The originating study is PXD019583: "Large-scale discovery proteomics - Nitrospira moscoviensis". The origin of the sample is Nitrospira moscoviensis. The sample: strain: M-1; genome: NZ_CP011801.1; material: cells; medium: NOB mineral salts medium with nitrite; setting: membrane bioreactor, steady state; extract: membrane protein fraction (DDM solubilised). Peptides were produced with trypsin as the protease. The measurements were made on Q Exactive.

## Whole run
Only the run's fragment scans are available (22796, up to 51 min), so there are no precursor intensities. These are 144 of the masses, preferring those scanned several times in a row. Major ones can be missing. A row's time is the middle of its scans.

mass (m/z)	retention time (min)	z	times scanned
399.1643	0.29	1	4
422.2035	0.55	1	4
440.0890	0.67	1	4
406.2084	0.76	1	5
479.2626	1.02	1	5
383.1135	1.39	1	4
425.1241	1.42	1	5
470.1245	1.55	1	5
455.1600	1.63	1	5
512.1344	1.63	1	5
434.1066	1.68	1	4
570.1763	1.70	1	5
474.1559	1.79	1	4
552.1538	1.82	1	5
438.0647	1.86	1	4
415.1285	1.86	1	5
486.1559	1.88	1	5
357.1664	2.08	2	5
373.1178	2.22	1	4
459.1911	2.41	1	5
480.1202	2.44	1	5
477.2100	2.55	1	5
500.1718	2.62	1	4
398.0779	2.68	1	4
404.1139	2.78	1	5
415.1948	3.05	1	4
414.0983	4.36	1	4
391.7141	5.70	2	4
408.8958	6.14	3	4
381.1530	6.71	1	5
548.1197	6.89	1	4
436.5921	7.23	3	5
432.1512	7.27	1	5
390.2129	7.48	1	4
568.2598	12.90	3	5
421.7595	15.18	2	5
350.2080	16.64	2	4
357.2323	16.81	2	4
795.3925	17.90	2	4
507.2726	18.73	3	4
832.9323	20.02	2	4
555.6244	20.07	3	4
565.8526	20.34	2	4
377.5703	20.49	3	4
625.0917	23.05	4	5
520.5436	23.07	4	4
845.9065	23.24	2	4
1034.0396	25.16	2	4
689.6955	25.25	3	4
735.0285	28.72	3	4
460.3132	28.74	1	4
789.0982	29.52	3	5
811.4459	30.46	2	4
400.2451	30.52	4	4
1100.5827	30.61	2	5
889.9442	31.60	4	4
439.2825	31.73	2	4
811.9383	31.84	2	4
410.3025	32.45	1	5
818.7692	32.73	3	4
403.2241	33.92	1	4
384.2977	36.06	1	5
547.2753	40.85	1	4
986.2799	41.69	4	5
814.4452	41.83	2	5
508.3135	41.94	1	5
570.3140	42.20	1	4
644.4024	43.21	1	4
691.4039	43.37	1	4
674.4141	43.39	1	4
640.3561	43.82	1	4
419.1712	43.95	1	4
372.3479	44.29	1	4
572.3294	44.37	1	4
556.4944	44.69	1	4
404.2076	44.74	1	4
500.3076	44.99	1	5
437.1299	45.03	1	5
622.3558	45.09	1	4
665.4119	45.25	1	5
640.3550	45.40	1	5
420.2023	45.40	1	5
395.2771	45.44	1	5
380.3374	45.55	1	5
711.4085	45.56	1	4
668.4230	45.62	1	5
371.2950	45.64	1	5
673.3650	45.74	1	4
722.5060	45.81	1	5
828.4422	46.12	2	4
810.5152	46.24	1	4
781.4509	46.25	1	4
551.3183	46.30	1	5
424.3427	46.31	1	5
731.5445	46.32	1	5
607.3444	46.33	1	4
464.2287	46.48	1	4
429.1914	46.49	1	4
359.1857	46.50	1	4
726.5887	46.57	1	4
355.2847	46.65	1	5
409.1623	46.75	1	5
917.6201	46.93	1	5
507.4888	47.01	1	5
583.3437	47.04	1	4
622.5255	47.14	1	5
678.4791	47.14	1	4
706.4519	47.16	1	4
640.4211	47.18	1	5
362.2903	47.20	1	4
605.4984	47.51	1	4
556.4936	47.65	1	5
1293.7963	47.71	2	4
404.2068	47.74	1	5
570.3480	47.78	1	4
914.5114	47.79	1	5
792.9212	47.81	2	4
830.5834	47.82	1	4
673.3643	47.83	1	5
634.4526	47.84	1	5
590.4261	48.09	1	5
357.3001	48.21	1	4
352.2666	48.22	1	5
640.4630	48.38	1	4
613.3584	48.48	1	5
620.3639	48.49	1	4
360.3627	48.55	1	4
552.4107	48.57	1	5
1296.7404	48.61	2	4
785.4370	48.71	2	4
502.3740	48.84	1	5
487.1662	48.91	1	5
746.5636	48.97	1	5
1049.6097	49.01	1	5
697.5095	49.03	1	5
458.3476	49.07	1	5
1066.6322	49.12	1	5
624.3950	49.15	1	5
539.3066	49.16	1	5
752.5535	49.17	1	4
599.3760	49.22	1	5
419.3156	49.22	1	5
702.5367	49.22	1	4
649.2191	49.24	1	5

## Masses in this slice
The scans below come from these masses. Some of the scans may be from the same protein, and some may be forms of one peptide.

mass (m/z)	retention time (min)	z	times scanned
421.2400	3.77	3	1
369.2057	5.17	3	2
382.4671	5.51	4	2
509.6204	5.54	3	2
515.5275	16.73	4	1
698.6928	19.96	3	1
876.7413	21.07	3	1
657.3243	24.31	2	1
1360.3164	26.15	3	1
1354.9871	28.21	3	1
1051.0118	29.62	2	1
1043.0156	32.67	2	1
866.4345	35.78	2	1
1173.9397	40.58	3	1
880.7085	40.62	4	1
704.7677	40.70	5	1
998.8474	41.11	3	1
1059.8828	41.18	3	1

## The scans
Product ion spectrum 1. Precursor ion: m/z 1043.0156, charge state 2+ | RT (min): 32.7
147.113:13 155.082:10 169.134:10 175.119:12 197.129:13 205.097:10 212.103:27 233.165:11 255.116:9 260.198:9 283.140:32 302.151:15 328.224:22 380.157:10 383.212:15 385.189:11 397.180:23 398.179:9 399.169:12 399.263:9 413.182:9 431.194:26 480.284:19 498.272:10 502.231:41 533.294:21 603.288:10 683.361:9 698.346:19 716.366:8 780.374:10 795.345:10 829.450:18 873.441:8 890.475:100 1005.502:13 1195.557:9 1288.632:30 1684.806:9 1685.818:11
What it could be:
1) [Formyl]-LMKPNANPWDPNAQGYLK (0.70)
2) LMK[Formyl]PNANPWDPNAQGYLK (0.05)
From: Putative monohem cytochrome c (NITMOv2_3641, A0A0K2GGE8), if the peptide is right
Assigned peaks, taking the likeliest candidate:
- y1, 147.11
- b2-H2O, 255.12
- y2, 260.20
- int. PNA, 283.14
- b3-H2O, 383.21
- int. PNAN, 397.18
- int. PWD, 399.17
- y4, 480.28
- b4, 498.27
- b6, 683.36
- b7-NH3, 780.37
- y8-NH3, 873.44
- y8, 890.48
- y9, 1005.50
- b10, 1195.56
- y11, 1288.63
- y15, 1684.81
- y15 13C, 1685.82

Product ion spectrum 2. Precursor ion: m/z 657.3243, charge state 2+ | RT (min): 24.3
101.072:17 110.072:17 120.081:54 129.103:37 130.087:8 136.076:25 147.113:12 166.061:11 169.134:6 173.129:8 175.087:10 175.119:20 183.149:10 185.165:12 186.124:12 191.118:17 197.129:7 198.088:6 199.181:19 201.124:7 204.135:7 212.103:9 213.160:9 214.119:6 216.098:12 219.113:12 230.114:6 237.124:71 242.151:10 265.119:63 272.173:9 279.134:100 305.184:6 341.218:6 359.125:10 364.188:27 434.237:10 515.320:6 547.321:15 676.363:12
What it could be: unassigned

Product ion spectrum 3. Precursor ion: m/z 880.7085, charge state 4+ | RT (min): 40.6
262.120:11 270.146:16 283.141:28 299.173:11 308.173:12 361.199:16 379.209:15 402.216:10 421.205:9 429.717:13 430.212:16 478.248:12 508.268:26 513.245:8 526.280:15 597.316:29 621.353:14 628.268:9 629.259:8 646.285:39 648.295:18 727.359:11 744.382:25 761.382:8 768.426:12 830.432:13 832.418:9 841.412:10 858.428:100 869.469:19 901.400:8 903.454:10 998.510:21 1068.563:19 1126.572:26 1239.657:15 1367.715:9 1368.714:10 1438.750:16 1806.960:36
What it could be:
1) GLHAFAFNPIPANFTDPGTIAQLQETFIFWR (0.99)
From: Putative monohem cytochrome c (NITMOv2_3641, A0A0K2GGE8)
Assigned peaks:
- int. FN, 262.12
- int. PAN, 283.14
- b3, 308.17
- y2, 361.20
- b4, 379.21
- b8-NH3^2, 421.21
- b8^2, 429.72
- int. AFNP, 430.21
- b9^2, 478.25
- y3, 508.27
- b5, 526.28
- b6, 597.32
- y4, 621.35
- int. PANFTD, 646.29
- b7, 744.38
- y5, 768.43
- a8, 830.43
- b8, 858.43
- y6, 869.47
- y7, 998.51
- b10, 1068.56
- y8, 1126.57
- y9, 1239.66
- y10, 1367.72
- y10 13C, 1368.71
- y11, 1438.75
- y15, 1806.96

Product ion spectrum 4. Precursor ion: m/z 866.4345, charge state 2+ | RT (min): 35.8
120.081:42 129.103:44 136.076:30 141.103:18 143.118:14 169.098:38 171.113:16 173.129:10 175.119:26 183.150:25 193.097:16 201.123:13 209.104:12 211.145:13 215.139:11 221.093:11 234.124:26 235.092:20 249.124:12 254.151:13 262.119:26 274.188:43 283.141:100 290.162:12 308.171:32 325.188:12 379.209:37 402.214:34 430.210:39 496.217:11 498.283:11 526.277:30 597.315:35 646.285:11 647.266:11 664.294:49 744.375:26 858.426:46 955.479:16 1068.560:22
Compared with scan 3, this peptide measures about 1787.95 Da lighter. The peaks in common include scan 3's b3, b4, b5, b6, b8 and b10.
What it could be:
1) GLHAFAFNPIPANFTD (0.99)
From: Putative monohem cytochrome c (NITMOv2_3641, A0A0K2GGE8)
Assigned peaks:
- immonium F, 120.08
- int. PA-CO, 141.10
- a2, 143.12
- int. PA, 169.10
- b2, 171.11
- int. PI-CO, 183.15
- int. HA, 209.10
- int. PI, 211.15
- int. FN-CO, 234.12
- y2, 235.09
- int. FT, 249.12
- int. FN, 262.12
- int. PAN, 283.14
- b3-H2O, 290.16
- b3, 308.17
- int. NPI, 325.19
- b4, 379.21
- int. AFNP, 430.21
- a5, 498.28
- b5, 526.28
- b6, 597.32
- y6-H2O, 646.29
- y6-NH3, 647.27
- y6, 664.29
- b8, 858.43
- b9, 955.48
- b10, 1068.56

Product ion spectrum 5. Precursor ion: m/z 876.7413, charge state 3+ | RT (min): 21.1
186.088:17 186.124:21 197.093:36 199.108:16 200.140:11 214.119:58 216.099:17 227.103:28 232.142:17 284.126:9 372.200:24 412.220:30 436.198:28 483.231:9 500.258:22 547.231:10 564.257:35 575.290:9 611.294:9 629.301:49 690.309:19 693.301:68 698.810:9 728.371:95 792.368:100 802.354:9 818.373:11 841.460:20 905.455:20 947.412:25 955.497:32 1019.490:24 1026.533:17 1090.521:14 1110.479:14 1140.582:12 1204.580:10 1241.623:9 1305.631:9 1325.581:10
What it could be:
1) VNPEGKYDQEYTNANIVEQGM[Oxidation]GR (0.99)
From: Putative monohem cytochrome c (NITMOv2_3641, A0A0K2GGE8)
Assigned peaks:
- int. NA, 186.09
- a2, 186.12
- b2-NH3, 197.09
- int. PE-CO, 199.11
- b2, 214.12
- int. TN, 216.10
- int. PE, 227.10
- y2, 232.14
- int. PEG, 284.13
- y4-CH4SO, 372.20
- int. PEGK, 412.22
- y4, 436.20
- y5-CH4SO, 500.26
- y5-NH3, 547.23
- y5, 564.26
- y6-CH4SO, 629.30
- int. PEGKYD, 690.31
- y6, 693.30
- y7-CH4SO, 728.37
- y7, 792.37
- y8-CH4SO, 841.46
- y8, 905.46
- y9-CH4SO, 955.50
- y9, 1019.49
- y10-CH4SO, 1026.53
- y10, 1090.52
- y11-CH4SO, 1140.58
- y11, 1204.58
- y12-CH4SO, 1241.62
- y12, 1305.63

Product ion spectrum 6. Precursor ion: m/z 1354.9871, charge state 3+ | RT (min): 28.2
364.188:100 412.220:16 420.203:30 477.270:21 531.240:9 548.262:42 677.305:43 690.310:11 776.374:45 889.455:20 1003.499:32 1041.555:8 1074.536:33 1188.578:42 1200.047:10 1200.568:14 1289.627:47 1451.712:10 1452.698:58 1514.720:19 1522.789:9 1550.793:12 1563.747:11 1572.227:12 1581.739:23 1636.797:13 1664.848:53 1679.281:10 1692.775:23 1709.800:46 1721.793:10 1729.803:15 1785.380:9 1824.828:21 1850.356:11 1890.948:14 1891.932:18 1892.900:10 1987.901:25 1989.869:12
What it could be:
1) TYVLQTSQNPYRVNPEGKYDQEYTNANIVEQGMGR (0.99)
From: Putative monohem cytochrome c (NITMOv2_3641, A0A0K2GGE8)
Assigned peaks:
- b3, 364.19
- int. PEGK, 412.22
- y4, 420.20
- b4, 477.27
- y5-NH3, 531.24
- y5, 548.26
- y6, 677.31
- int. PEGKYD, 690.31
- y7, 776.37
- y8, 889.46
- y9, 1003.50
- y10, 1074.54
- y11, 1188.58
- y21^2, 1200.05
- y12, 1289.63
- b12, 1451.71
- y13, 1452.70
- y26^2, 1514.72
- b13, 1550.79
- y14-H2O, 1563.75
- y14, 1581.74
- b14, 1664.85
- y29^2, 1679.28
- y15-NH3, 1692.78
- y15, 1709.80
- y30^2, 1729.80
- y16, 1824.83
- y32^2, 1850.36
- b16, 1890.95
- y17, 1987.90

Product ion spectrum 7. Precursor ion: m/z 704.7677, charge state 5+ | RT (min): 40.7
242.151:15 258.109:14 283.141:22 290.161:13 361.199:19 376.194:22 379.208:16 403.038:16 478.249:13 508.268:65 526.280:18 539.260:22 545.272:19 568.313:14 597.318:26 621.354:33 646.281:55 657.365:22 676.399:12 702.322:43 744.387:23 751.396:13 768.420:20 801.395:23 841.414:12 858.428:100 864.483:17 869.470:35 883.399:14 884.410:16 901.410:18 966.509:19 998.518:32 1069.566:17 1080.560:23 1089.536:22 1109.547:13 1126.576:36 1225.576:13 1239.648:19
The same neutral mass as scan 3, in a different charge state and at about the same time. The peaks in common include scan 3's y2, y3, y4, y5, y6, y7, y8 and y9.
What it could be:
1) GLHAFAFNPIPANFTDPGTIAQLQETFIFWR (0.90)
From: Putative monohem cytochrome c (NITMOv2_3641, A0A0K2GGE8)
Assigned peaks:
- int. QL, 242.15
- int. QE, 258.11
- int. PAN, 283.14
- b3-H2O, 290.16
- y2, 361.20
- b4, 379.21
- b9^2, 478.25
- y3, 508.27
- b5, 526.28
- int. PGTIAQ, 568.31
- b6, 597.32
- y4, 621.35
- b7, 744.39
- y5-NH3, 751.40
- y5, 768.42
- b8-NH3, 841.41
- b8, 858.43
- y6, 869.47
- y7, 998.52
- y8-NH3, 1109.55
- y8, 1126.58
- y9, 1239.65

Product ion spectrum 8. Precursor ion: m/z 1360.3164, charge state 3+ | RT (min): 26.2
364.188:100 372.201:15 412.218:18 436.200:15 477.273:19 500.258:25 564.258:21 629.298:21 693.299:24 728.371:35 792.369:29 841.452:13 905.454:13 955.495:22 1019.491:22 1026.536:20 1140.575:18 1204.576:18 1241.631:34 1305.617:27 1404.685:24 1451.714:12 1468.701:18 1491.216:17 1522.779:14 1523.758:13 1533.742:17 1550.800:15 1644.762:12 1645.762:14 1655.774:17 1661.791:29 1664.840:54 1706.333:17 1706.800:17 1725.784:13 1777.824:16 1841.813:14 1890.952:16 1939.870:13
Against scan 6, the neutral mass is about 15.99 Da heavier. Shared peaks include scan 6's b3, b4, b12, b13, b14 and b16. Shifted by that mass: scan 6's y4 to 436.20, y5 to 564.26, y6 to 693.30, y7 to 792.37, y8 to 905.45.
What it could be:
1) TYVLQTSQNPYRVNPEGKYDQEYTNANIVEQGM[Oxidation]GR (0.90)
From: Putative monohem cytochrome c (NITMOv2_3641, A0A0K2GGE8)
Assigned peaks:
- b3, 364.19
- y4-CH4SO, 372.20
- int. PEGK, 412.22
- y4, 436.20
- b4, 477.27
- y5-CH4SO, 500.26
- y5, 564.26
- y6-CH4SO, 629.30
- y6, 693.30
- y7-CH4SO, 728.37
- y7, 792.37
- y8-CH4SO, 841.45
- y8, 905.45
- y9-CH4SO, 955.50
- y9, 1019.49
- y10-CH4SO, 1026.54
- y11-CH4SO, 1140.58
- y11, 1204.58
- y12-CH4SO, 1241.63
- y12, 1305.62
- y13-CH4SO, 1404.69
- b12, 1451.71
- y13, 1468.70
- y14-CH4SO, 1533.74
- b13, 1550.80
- y15-CH4SO, 1661.79
- b14, 1664.84
- y15, 1725.78
- b16, 1890.95

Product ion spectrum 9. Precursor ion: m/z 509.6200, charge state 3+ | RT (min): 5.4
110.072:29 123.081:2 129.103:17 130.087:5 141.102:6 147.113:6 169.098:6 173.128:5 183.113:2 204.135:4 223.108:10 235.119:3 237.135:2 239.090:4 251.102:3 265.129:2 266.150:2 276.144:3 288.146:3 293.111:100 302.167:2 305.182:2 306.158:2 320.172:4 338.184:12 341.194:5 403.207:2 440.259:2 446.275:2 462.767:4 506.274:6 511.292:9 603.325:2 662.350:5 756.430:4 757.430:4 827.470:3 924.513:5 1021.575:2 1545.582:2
What it could be:
1) TVHPAPPASTKVHGK (0.99)
From: Putative monohem cytochrome c (NITMOv2_3641, A0A0K2GGE8)
Assigned peaks:
- immonium H, 110.07
- y1-H2O, 129.10
- y1-NH3, 130.09
- y1, 147.11
- a2, 173.13
- b2-H2O, 183.11
- y2, 204.14
- int. PAP, 266.15
- b6^2, 302.17
- int. HPA, 306.16
- b3-H2O, 320.17
- b3, 338.18
- y3, 341.19
- int. HPAP, 403.21
- y4, 440.26
- y9^2, 462.77
- b5, 506.27
- y10^2, 511.29
- b6, 603.33
- b13^2, 662.35
- y7, 756.43
- y8, 827.47
- y9, 924.51
- y10, 1021.58

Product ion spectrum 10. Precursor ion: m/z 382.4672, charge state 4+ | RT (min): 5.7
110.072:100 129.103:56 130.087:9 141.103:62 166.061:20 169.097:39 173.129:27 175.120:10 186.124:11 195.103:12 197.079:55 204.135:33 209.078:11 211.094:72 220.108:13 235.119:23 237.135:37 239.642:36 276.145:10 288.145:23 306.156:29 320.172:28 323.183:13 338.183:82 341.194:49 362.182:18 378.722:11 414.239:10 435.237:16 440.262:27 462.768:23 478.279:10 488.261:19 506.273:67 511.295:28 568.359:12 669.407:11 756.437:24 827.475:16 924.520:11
The same neutral mass as scan 9, in a different charge state and at about the same time. Recurring here: that scan's y2, y3, y4, y7, y8, y9, y9^2 and y10^2.
What it could be:
1) TVHPAPPASTKVHGK (0.99)
From: Putative monohem cytochrome c (NITMOv2_3641, A0A0K2GGE8)
Assigned peaks:
- immonium H, 110.07
- y1-H2O, 129.10
- y1-NH3, 130.09
- int. PA-CO, 141.10
- int. PA, 169.10
- a2, 173.13
- y2-H2O, 186.12
- y2, 204.14
- int. HP, 235.12
- int. VH, 237.14
- int. HPA, 306.16
- b3-H2O, 320.17
- y3-H2O, 323.18
- b3, 338.18
- y3, 341.19
- y7^2, 378.72
- y8^2, 414.24
- b4, 435.24
- y4, 440.26
- y9^2, 462.77
- a5, 478.28
- b5-H2O, 488.26
- b5, 506.27
- y10^2, 511.30
- y5, 568.36
- y6, 669.41
- y7, 756.44
- y8, 827.48
- y9, 924.52

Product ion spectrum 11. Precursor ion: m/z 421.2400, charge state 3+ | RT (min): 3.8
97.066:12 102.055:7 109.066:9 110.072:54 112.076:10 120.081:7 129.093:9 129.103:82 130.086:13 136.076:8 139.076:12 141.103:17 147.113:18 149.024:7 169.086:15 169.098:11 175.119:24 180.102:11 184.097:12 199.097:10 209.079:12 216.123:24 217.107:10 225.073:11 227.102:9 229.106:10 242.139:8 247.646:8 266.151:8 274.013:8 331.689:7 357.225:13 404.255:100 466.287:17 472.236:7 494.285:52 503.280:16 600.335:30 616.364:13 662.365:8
What it could be:
1) RTVHPAPPASTK (0.90)
From: Putative monohem cytochrome c (NITMOv2_3641, A0A0K2GGE8)
Assigned peaks:
- immonium H, 110.07
- y1-H2O, 129.10
- y1-NH3, 130.09
- y1, 147.11
- b4^2, 247.65
- int. PAP, 266.15
- b6^2, 331.69
- b3, 357.23
- a4, 466.29
- b4, 494.29
- y5, 503.28
- y6, 600.34
- b6, 662.37

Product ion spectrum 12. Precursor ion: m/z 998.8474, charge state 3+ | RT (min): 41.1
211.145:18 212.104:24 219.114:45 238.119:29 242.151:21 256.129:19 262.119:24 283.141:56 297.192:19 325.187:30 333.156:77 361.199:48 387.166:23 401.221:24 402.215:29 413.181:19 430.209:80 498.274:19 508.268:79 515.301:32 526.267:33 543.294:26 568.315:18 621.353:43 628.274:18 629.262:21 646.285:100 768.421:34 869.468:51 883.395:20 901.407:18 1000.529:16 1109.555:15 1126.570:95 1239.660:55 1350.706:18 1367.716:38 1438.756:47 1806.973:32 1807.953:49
Compared with scan 7, the neutral mass is about 525.28 Da lighter. Shared peaks include scan 7's y2, y3, y4, y5, y6, y8 and y9.
What it could be:
1) AFNPIPANFTDPGTIAQLQETFIFWR (0.99)
From: Putative monohem cytochrome c (NITMOv2_3641, A0A0K2GGE8)
Assigned peaks:
- int. PI, 211.15
- int. NP, 212.10
- b2, 219.11
- int. PGT-H2O, 238.12
- int. QL, 242.15
- int. PGT, 256.13
- int. FN, 262.12
- int. PAN, 283.14
- int. NPI, 325.19
- b3, 333.16
- y2, 361.20
- a4, 402.22
- b4-NH3, 413.18
- b4, 430.21
- y3, 508.27
- a5, 515.30
- b5-NH3, 526.27
- b5, 543.29
- int. PGTIAQ, 568.32
- y4, 621.35
- int. PANFTD, 646.29
- y5, 768.42
- y6, 869.47
- y8, 1126.57
- y9, 1239.66
- y10, 1367.72
- y11, 1438.76
- y15, 1806.97

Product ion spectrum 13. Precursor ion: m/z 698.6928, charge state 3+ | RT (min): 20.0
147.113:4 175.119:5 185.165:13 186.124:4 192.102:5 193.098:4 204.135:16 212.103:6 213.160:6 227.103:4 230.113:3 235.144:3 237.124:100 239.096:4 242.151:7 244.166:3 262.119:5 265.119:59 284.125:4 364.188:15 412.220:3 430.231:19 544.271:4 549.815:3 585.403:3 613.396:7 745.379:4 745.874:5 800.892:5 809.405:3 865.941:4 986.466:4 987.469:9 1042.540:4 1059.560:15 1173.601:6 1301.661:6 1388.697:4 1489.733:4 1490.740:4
What it could be:
1) TYVLQTSQNPYRVNPEGK (0.99)
From: Putative monohem cytochrome c (NITMOv2_3641, A0A0K2GGE8)
Assigned peaks:
- y1, 147.11
- int. VL-CO, 185.17
- y2-H2O, 186.12
- y2, 204.14
- int. NP, 212.10
- int. VL, 213.16
- int. PE, 227.10
- int. QT, 230.11
- a2, 237.12
- int. LQ, 242.15
- b2, 265.12
- int. PEG, 284.13
- b3, 364.19
- y4-H2O, 412.22
- y4, 430.23
- y5, 544.27
- y13^2, 745.38
- y13^2 13C, 745.87
- y14-NH3^2, 800.89
- y14^2, 809.41
- y15^2, 865.94
- y9-NH3, 1042.54
- y9, 1059.56
- y10, 1173.60
- y11, 1301.66
- y12, 1388.70
- y13, 1489.73
- y13 13C, 1490.74

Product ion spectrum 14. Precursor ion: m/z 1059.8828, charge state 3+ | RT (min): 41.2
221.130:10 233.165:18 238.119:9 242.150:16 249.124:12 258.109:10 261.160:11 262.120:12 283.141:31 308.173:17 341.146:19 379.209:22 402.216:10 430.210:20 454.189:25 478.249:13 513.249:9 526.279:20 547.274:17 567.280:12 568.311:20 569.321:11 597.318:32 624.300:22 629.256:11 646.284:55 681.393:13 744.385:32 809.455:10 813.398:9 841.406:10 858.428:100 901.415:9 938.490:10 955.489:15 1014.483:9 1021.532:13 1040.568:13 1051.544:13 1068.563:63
Against scan 7, this peptide measures about 342.18 Da lighter. The peaks in common include scan 7's b4, b5, b6, b7, b8 and b9^2.
What it could be:
1) GLHAFAFNPIPANFTDPGTIAQLQETFIF (0.90)
From: Putative monohem cytochrome c (NITMOv2_3641, A0A0K2GGE8)
Assigned peaks:
- int. FT-CO, 221.13
- int. QL, 242.15
- int. FT, 249.12
- int. QE, 258.11
- y2-H2O, 261.16
- int. FN, 262.12
- int. PAN, 283.14
- b3, 308.17
- b4, 379.21
- int. AFNP, 430.21
- b9^2, 478.25
- b5, 526.28
- int. PGTIAQ, 568.31
- a6, 569.32
- b6, 597.32
- int. PANFTD, 646.28
- b7, 744.39
- b8-NH3, 841.41
- b8, 858.43
- b9, 955.49
- a10, 1040.57
- b10-NH3, 1051.54
- b10, 1068.56

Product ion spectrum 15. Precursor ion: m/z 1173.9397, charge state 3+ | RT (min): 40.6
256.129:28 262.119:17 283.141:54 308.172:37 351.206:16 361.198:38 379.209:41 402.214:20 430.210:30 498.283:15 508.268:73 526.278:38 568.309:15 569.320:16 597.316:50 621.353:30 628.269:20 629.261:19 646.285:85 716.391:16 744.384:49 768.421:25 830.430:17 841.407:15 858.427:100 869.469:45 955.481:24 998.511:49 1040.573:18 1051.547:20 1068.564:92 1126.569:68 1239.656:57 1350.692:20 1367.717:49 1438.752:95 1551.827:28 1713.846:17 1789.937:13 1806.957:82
The same neutral mass as scan 7, at another charge and at about the same time. Recurring here: that scan's y2, y3, y4, y5, y6, y7, y8 and y9.
What it could be:
1) GLHAFAFNPIPANFTDPGTIAQLQETFIFWR (0.99)
From: Putative monohem cytochrome c (NITMOv2_3641, A0A0K2GGE8)
Assigned peaks:
- int. PGT, 256.13
- int. FN, 262.12
- int. PAN, 283.14
- b3, 308.17
- y2, 361.20
- b4, 379.21
- int. AFNP, 430.21
- a5, 498.28
- y3, 508.27
- b5, 526.28
- int. PGTIAQ, 568.31
- a6, 569.32
- b6, 597.32
- y4, 621.35
- int. PANFTD, 646.29
- a7, 716.39
- b7, 744.38
- y5, 768.42
- a8, 830.43
- b8-NH3, 841.41
- b8, 858.43
- y6, 869.47
- b9, 955.48
- y7, 998.51
- a10, 1040.57
- b10-NH3, 1051.55
- b10, 1068.56
- y8, 1126.57
- y9, 1239.66
- b13, 1350.69
- y10, 1367.72
- y11, 1438.75
- y12, 1551.83
- b16, 1713.85
- y15-NH3, 1789.94
- y15, 1806.96

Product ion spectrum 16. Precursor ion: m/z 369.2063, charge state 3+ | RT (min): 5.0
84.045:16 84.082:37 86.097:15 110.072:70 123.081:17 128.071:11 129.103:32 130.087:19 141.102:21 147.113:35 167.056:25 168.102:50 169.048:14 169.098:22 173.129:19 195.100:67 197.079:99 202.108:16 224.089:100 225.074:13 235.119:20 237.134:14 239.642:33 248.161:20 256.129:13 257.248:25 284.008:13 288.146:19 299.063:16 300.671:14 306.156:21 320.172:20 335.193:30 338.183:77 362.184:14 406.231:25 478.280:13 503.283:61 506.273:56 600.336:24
Against scan 11, this peptide measures about 156.10 Da lighter. Shared peaks include scan 11's y1, y5 and y6. Moved by the same mass: that scan's b4 to 338.18 (b3 here), b6 to 506.27 (b5 here).
What it could be:
1) TVHPAPPASTK (0.99)
From: Putative monohem cytochrome c (NITMOv2_3641, A0A0K2GGE8)
Assigned peaks:
- immonium K-NH3, 84.08
- immonium H, 110.07
- y1-H2O, 129.10
- y1-NH3, 130.09
- int. PA-CO, 141.10
- y1, 147.11
- y3^2, 168.10
- int. PA, 169.10
- a2, 173.13
- int. HP, 235.12
- int. VH, 237.13
- y2, 248.16
- int. PAS, 256.13
- y6^2, 300.67
- int. HPA, 306.16
- b3-H2O, 320.17
- y3, 335.19
- b3, 338.18
- y4, 406.23
- a5, 478.28
- y5, 503.28
- b5, 506.27
- y6, 600.34

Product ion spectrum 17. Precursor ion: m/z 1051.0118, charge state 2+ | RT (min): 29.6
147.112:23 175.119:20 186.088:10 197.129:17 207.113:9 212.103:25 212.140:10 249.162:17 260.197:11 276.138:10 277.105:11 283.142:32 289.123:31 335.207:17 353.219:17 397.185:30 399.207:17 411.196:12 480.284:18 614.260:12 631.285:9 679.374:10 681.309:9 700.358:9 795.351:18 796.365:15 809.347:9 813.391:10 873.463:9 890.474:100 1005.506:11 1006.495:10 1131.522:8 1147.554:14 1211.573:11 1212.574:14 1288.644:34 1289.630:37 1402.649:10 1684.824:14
What it could be:
1) [Formyl]-LM[Oxidation]KPNANPWDPNAQGYLK (0.85)
From: Putative monohem cytochrome c (NITMOv2_3641, A0A0K2GGE8)
Assigned peaks:
- y1, 147.11
- int. NA, 186.09
- int. PN, 212.10
- y2, 260.20
- int. M[Oxidation]K, 276.14
- int. PNA, 283.14
- b2, 289.12
- b3-CH4SO, 353.22
- int. PNAN, 397.19
- b3-H2O, 399.21
- y4, 480.28
- int. PNAQGY, 631.29
- y6, 679.37
- b7-NH3, 796.37
- b7, 813.39
- y8-NH3, 873.46
- y8, 890.47
- y9, 1005.51
- b10-CH4SO, 1147.55
- b10, 1211.57
- b10 13C, 1212.57
- y11, 1288.64
- y12, 1402.65
- y15, 1684.82

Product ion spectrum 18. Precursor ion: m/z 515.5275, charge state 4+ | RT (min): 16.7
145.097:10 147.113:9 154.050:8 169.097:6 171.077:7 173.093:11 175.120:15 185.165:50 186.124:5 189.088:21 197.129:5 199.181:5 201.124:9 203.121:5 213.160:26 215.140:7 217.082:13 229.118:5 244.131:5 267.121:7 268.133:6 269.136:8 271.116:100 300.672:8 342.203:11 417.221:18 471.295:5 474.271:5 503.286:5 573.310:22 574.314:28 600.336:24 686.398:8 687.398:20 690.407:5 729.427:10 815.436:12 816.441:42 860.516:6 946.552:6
Relative to scan 11, this peptide measures about 797.38 Da heavier. The peaks in common include that scan's y1, y5 and y6.
What it could be:
1) SEEPIELRTVHPAPPASTK (0.60)
From: Putative monohem cytochrome c (NITMOv2_3641, A0A0K2GGE8), if the peptide is right
Assigned peaks:
- y1, 147.11
- a2, 189.09
- b2, 217.08
- y6^2, 300.67
- y5, 503.29
- y6, 600.34

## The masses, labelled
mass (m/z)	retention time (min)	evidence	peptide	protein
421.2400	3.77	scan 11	RTVHPAPPASTK	Putative monohem cytochrome c (A0A0K2GGE8)
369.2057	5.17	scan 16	TVHPAPPASTK	Putative monohem cytochrome c (A0A0K2GGE8)
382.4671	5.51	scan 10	TVHPAPPASTKVHGK	Putative monohem cytochrome c (A0A0K2GGE8)
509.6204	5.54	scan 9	TVHPAPPASTKVHGK	Putative monohem cytochrome c (A0A0K2GGE8)
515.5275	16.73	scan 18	SEEPIELRTVHPAPPASTK (uncertain)	Putative monohem cytochrome c (A0A0K2GGE8), if the peptide is right
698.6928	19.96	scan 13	TYVLQTSQNPYRVNPEGK	Putative monohem cytochrome c (A0A0K2GGE8)
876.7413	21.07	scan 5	VNPEGKYDQEYTNANIVEQGM[Oxidation]GR	Putative monohem cytochrome c (A0A0K2GGE8)
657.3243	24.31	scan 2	unassigned	-
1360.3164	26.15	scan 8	TYVLQTSQNPYRVNPEGKYDQEYTNANIVEQGM[Oxidation]GR	Putative monohem cytochrome c (A0A0K2GGE8)
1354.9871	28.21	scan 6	TYVLQTSQNPYRVNPEGKYDQEYTNANIVEQGMGR	Putative monohem cytochrome c (A0A0K2GGE8)
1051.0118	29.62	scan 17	[Formyl]-LM[Oxidation]KPNANPWDPNAQGYLK	Putative monohem cytochrome c (A0A0K2GGE8)
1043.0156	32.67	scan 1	[Formyl]-LMKPNANPWDPNAQGYLK (uncertain)	Putative monohem cytochrome c (A0A0K2GGE8), if the peptide is right
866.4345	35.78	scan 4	GLHAFAFNPIPANFTD	Putative monohem cytochrome c (A0A0K2GGE8)
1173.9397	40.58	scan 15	GLHAFAFNPIPANFTDPGTIAQLQETFIFWR	Putative monohem cytochrome c (A0A0K2GGE8)
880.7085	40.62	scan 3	GLHAFAFNPIPANFTDPGTIAQLQETFIFWR	Putative monohem cytochrome c (A0A0K2GGE8)
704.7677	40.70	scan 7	GLHAFAFNPIPANFTDPGTIAQLQETFIFWR	Putative monohem cytochrome c (A0A0K2GGE8)
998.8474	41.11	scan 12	AFNPIPANFTDPGTIAQLQETFIFWR	Putative monohem cytochrome c (A0A0K2GGE8)
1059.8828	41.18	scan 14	GLHAFAFNPIPANFTDPGTIAQLQETFIF	Putative monohem cytochrome c (A0A0K2GGE8)

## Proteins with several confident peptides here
- Scans 3, 4, 5, 6, 7, 8, 9, 10, 11, 12, 13, 14, 15, 16 and 17: 11 peptides of Putative monohem cytochrome c (NITMOv2_3641, A0A0K2GGE8). These scans cover residues 172-240 and 265-295 of its 345 residues. Scans 1 and 18 may belong here too.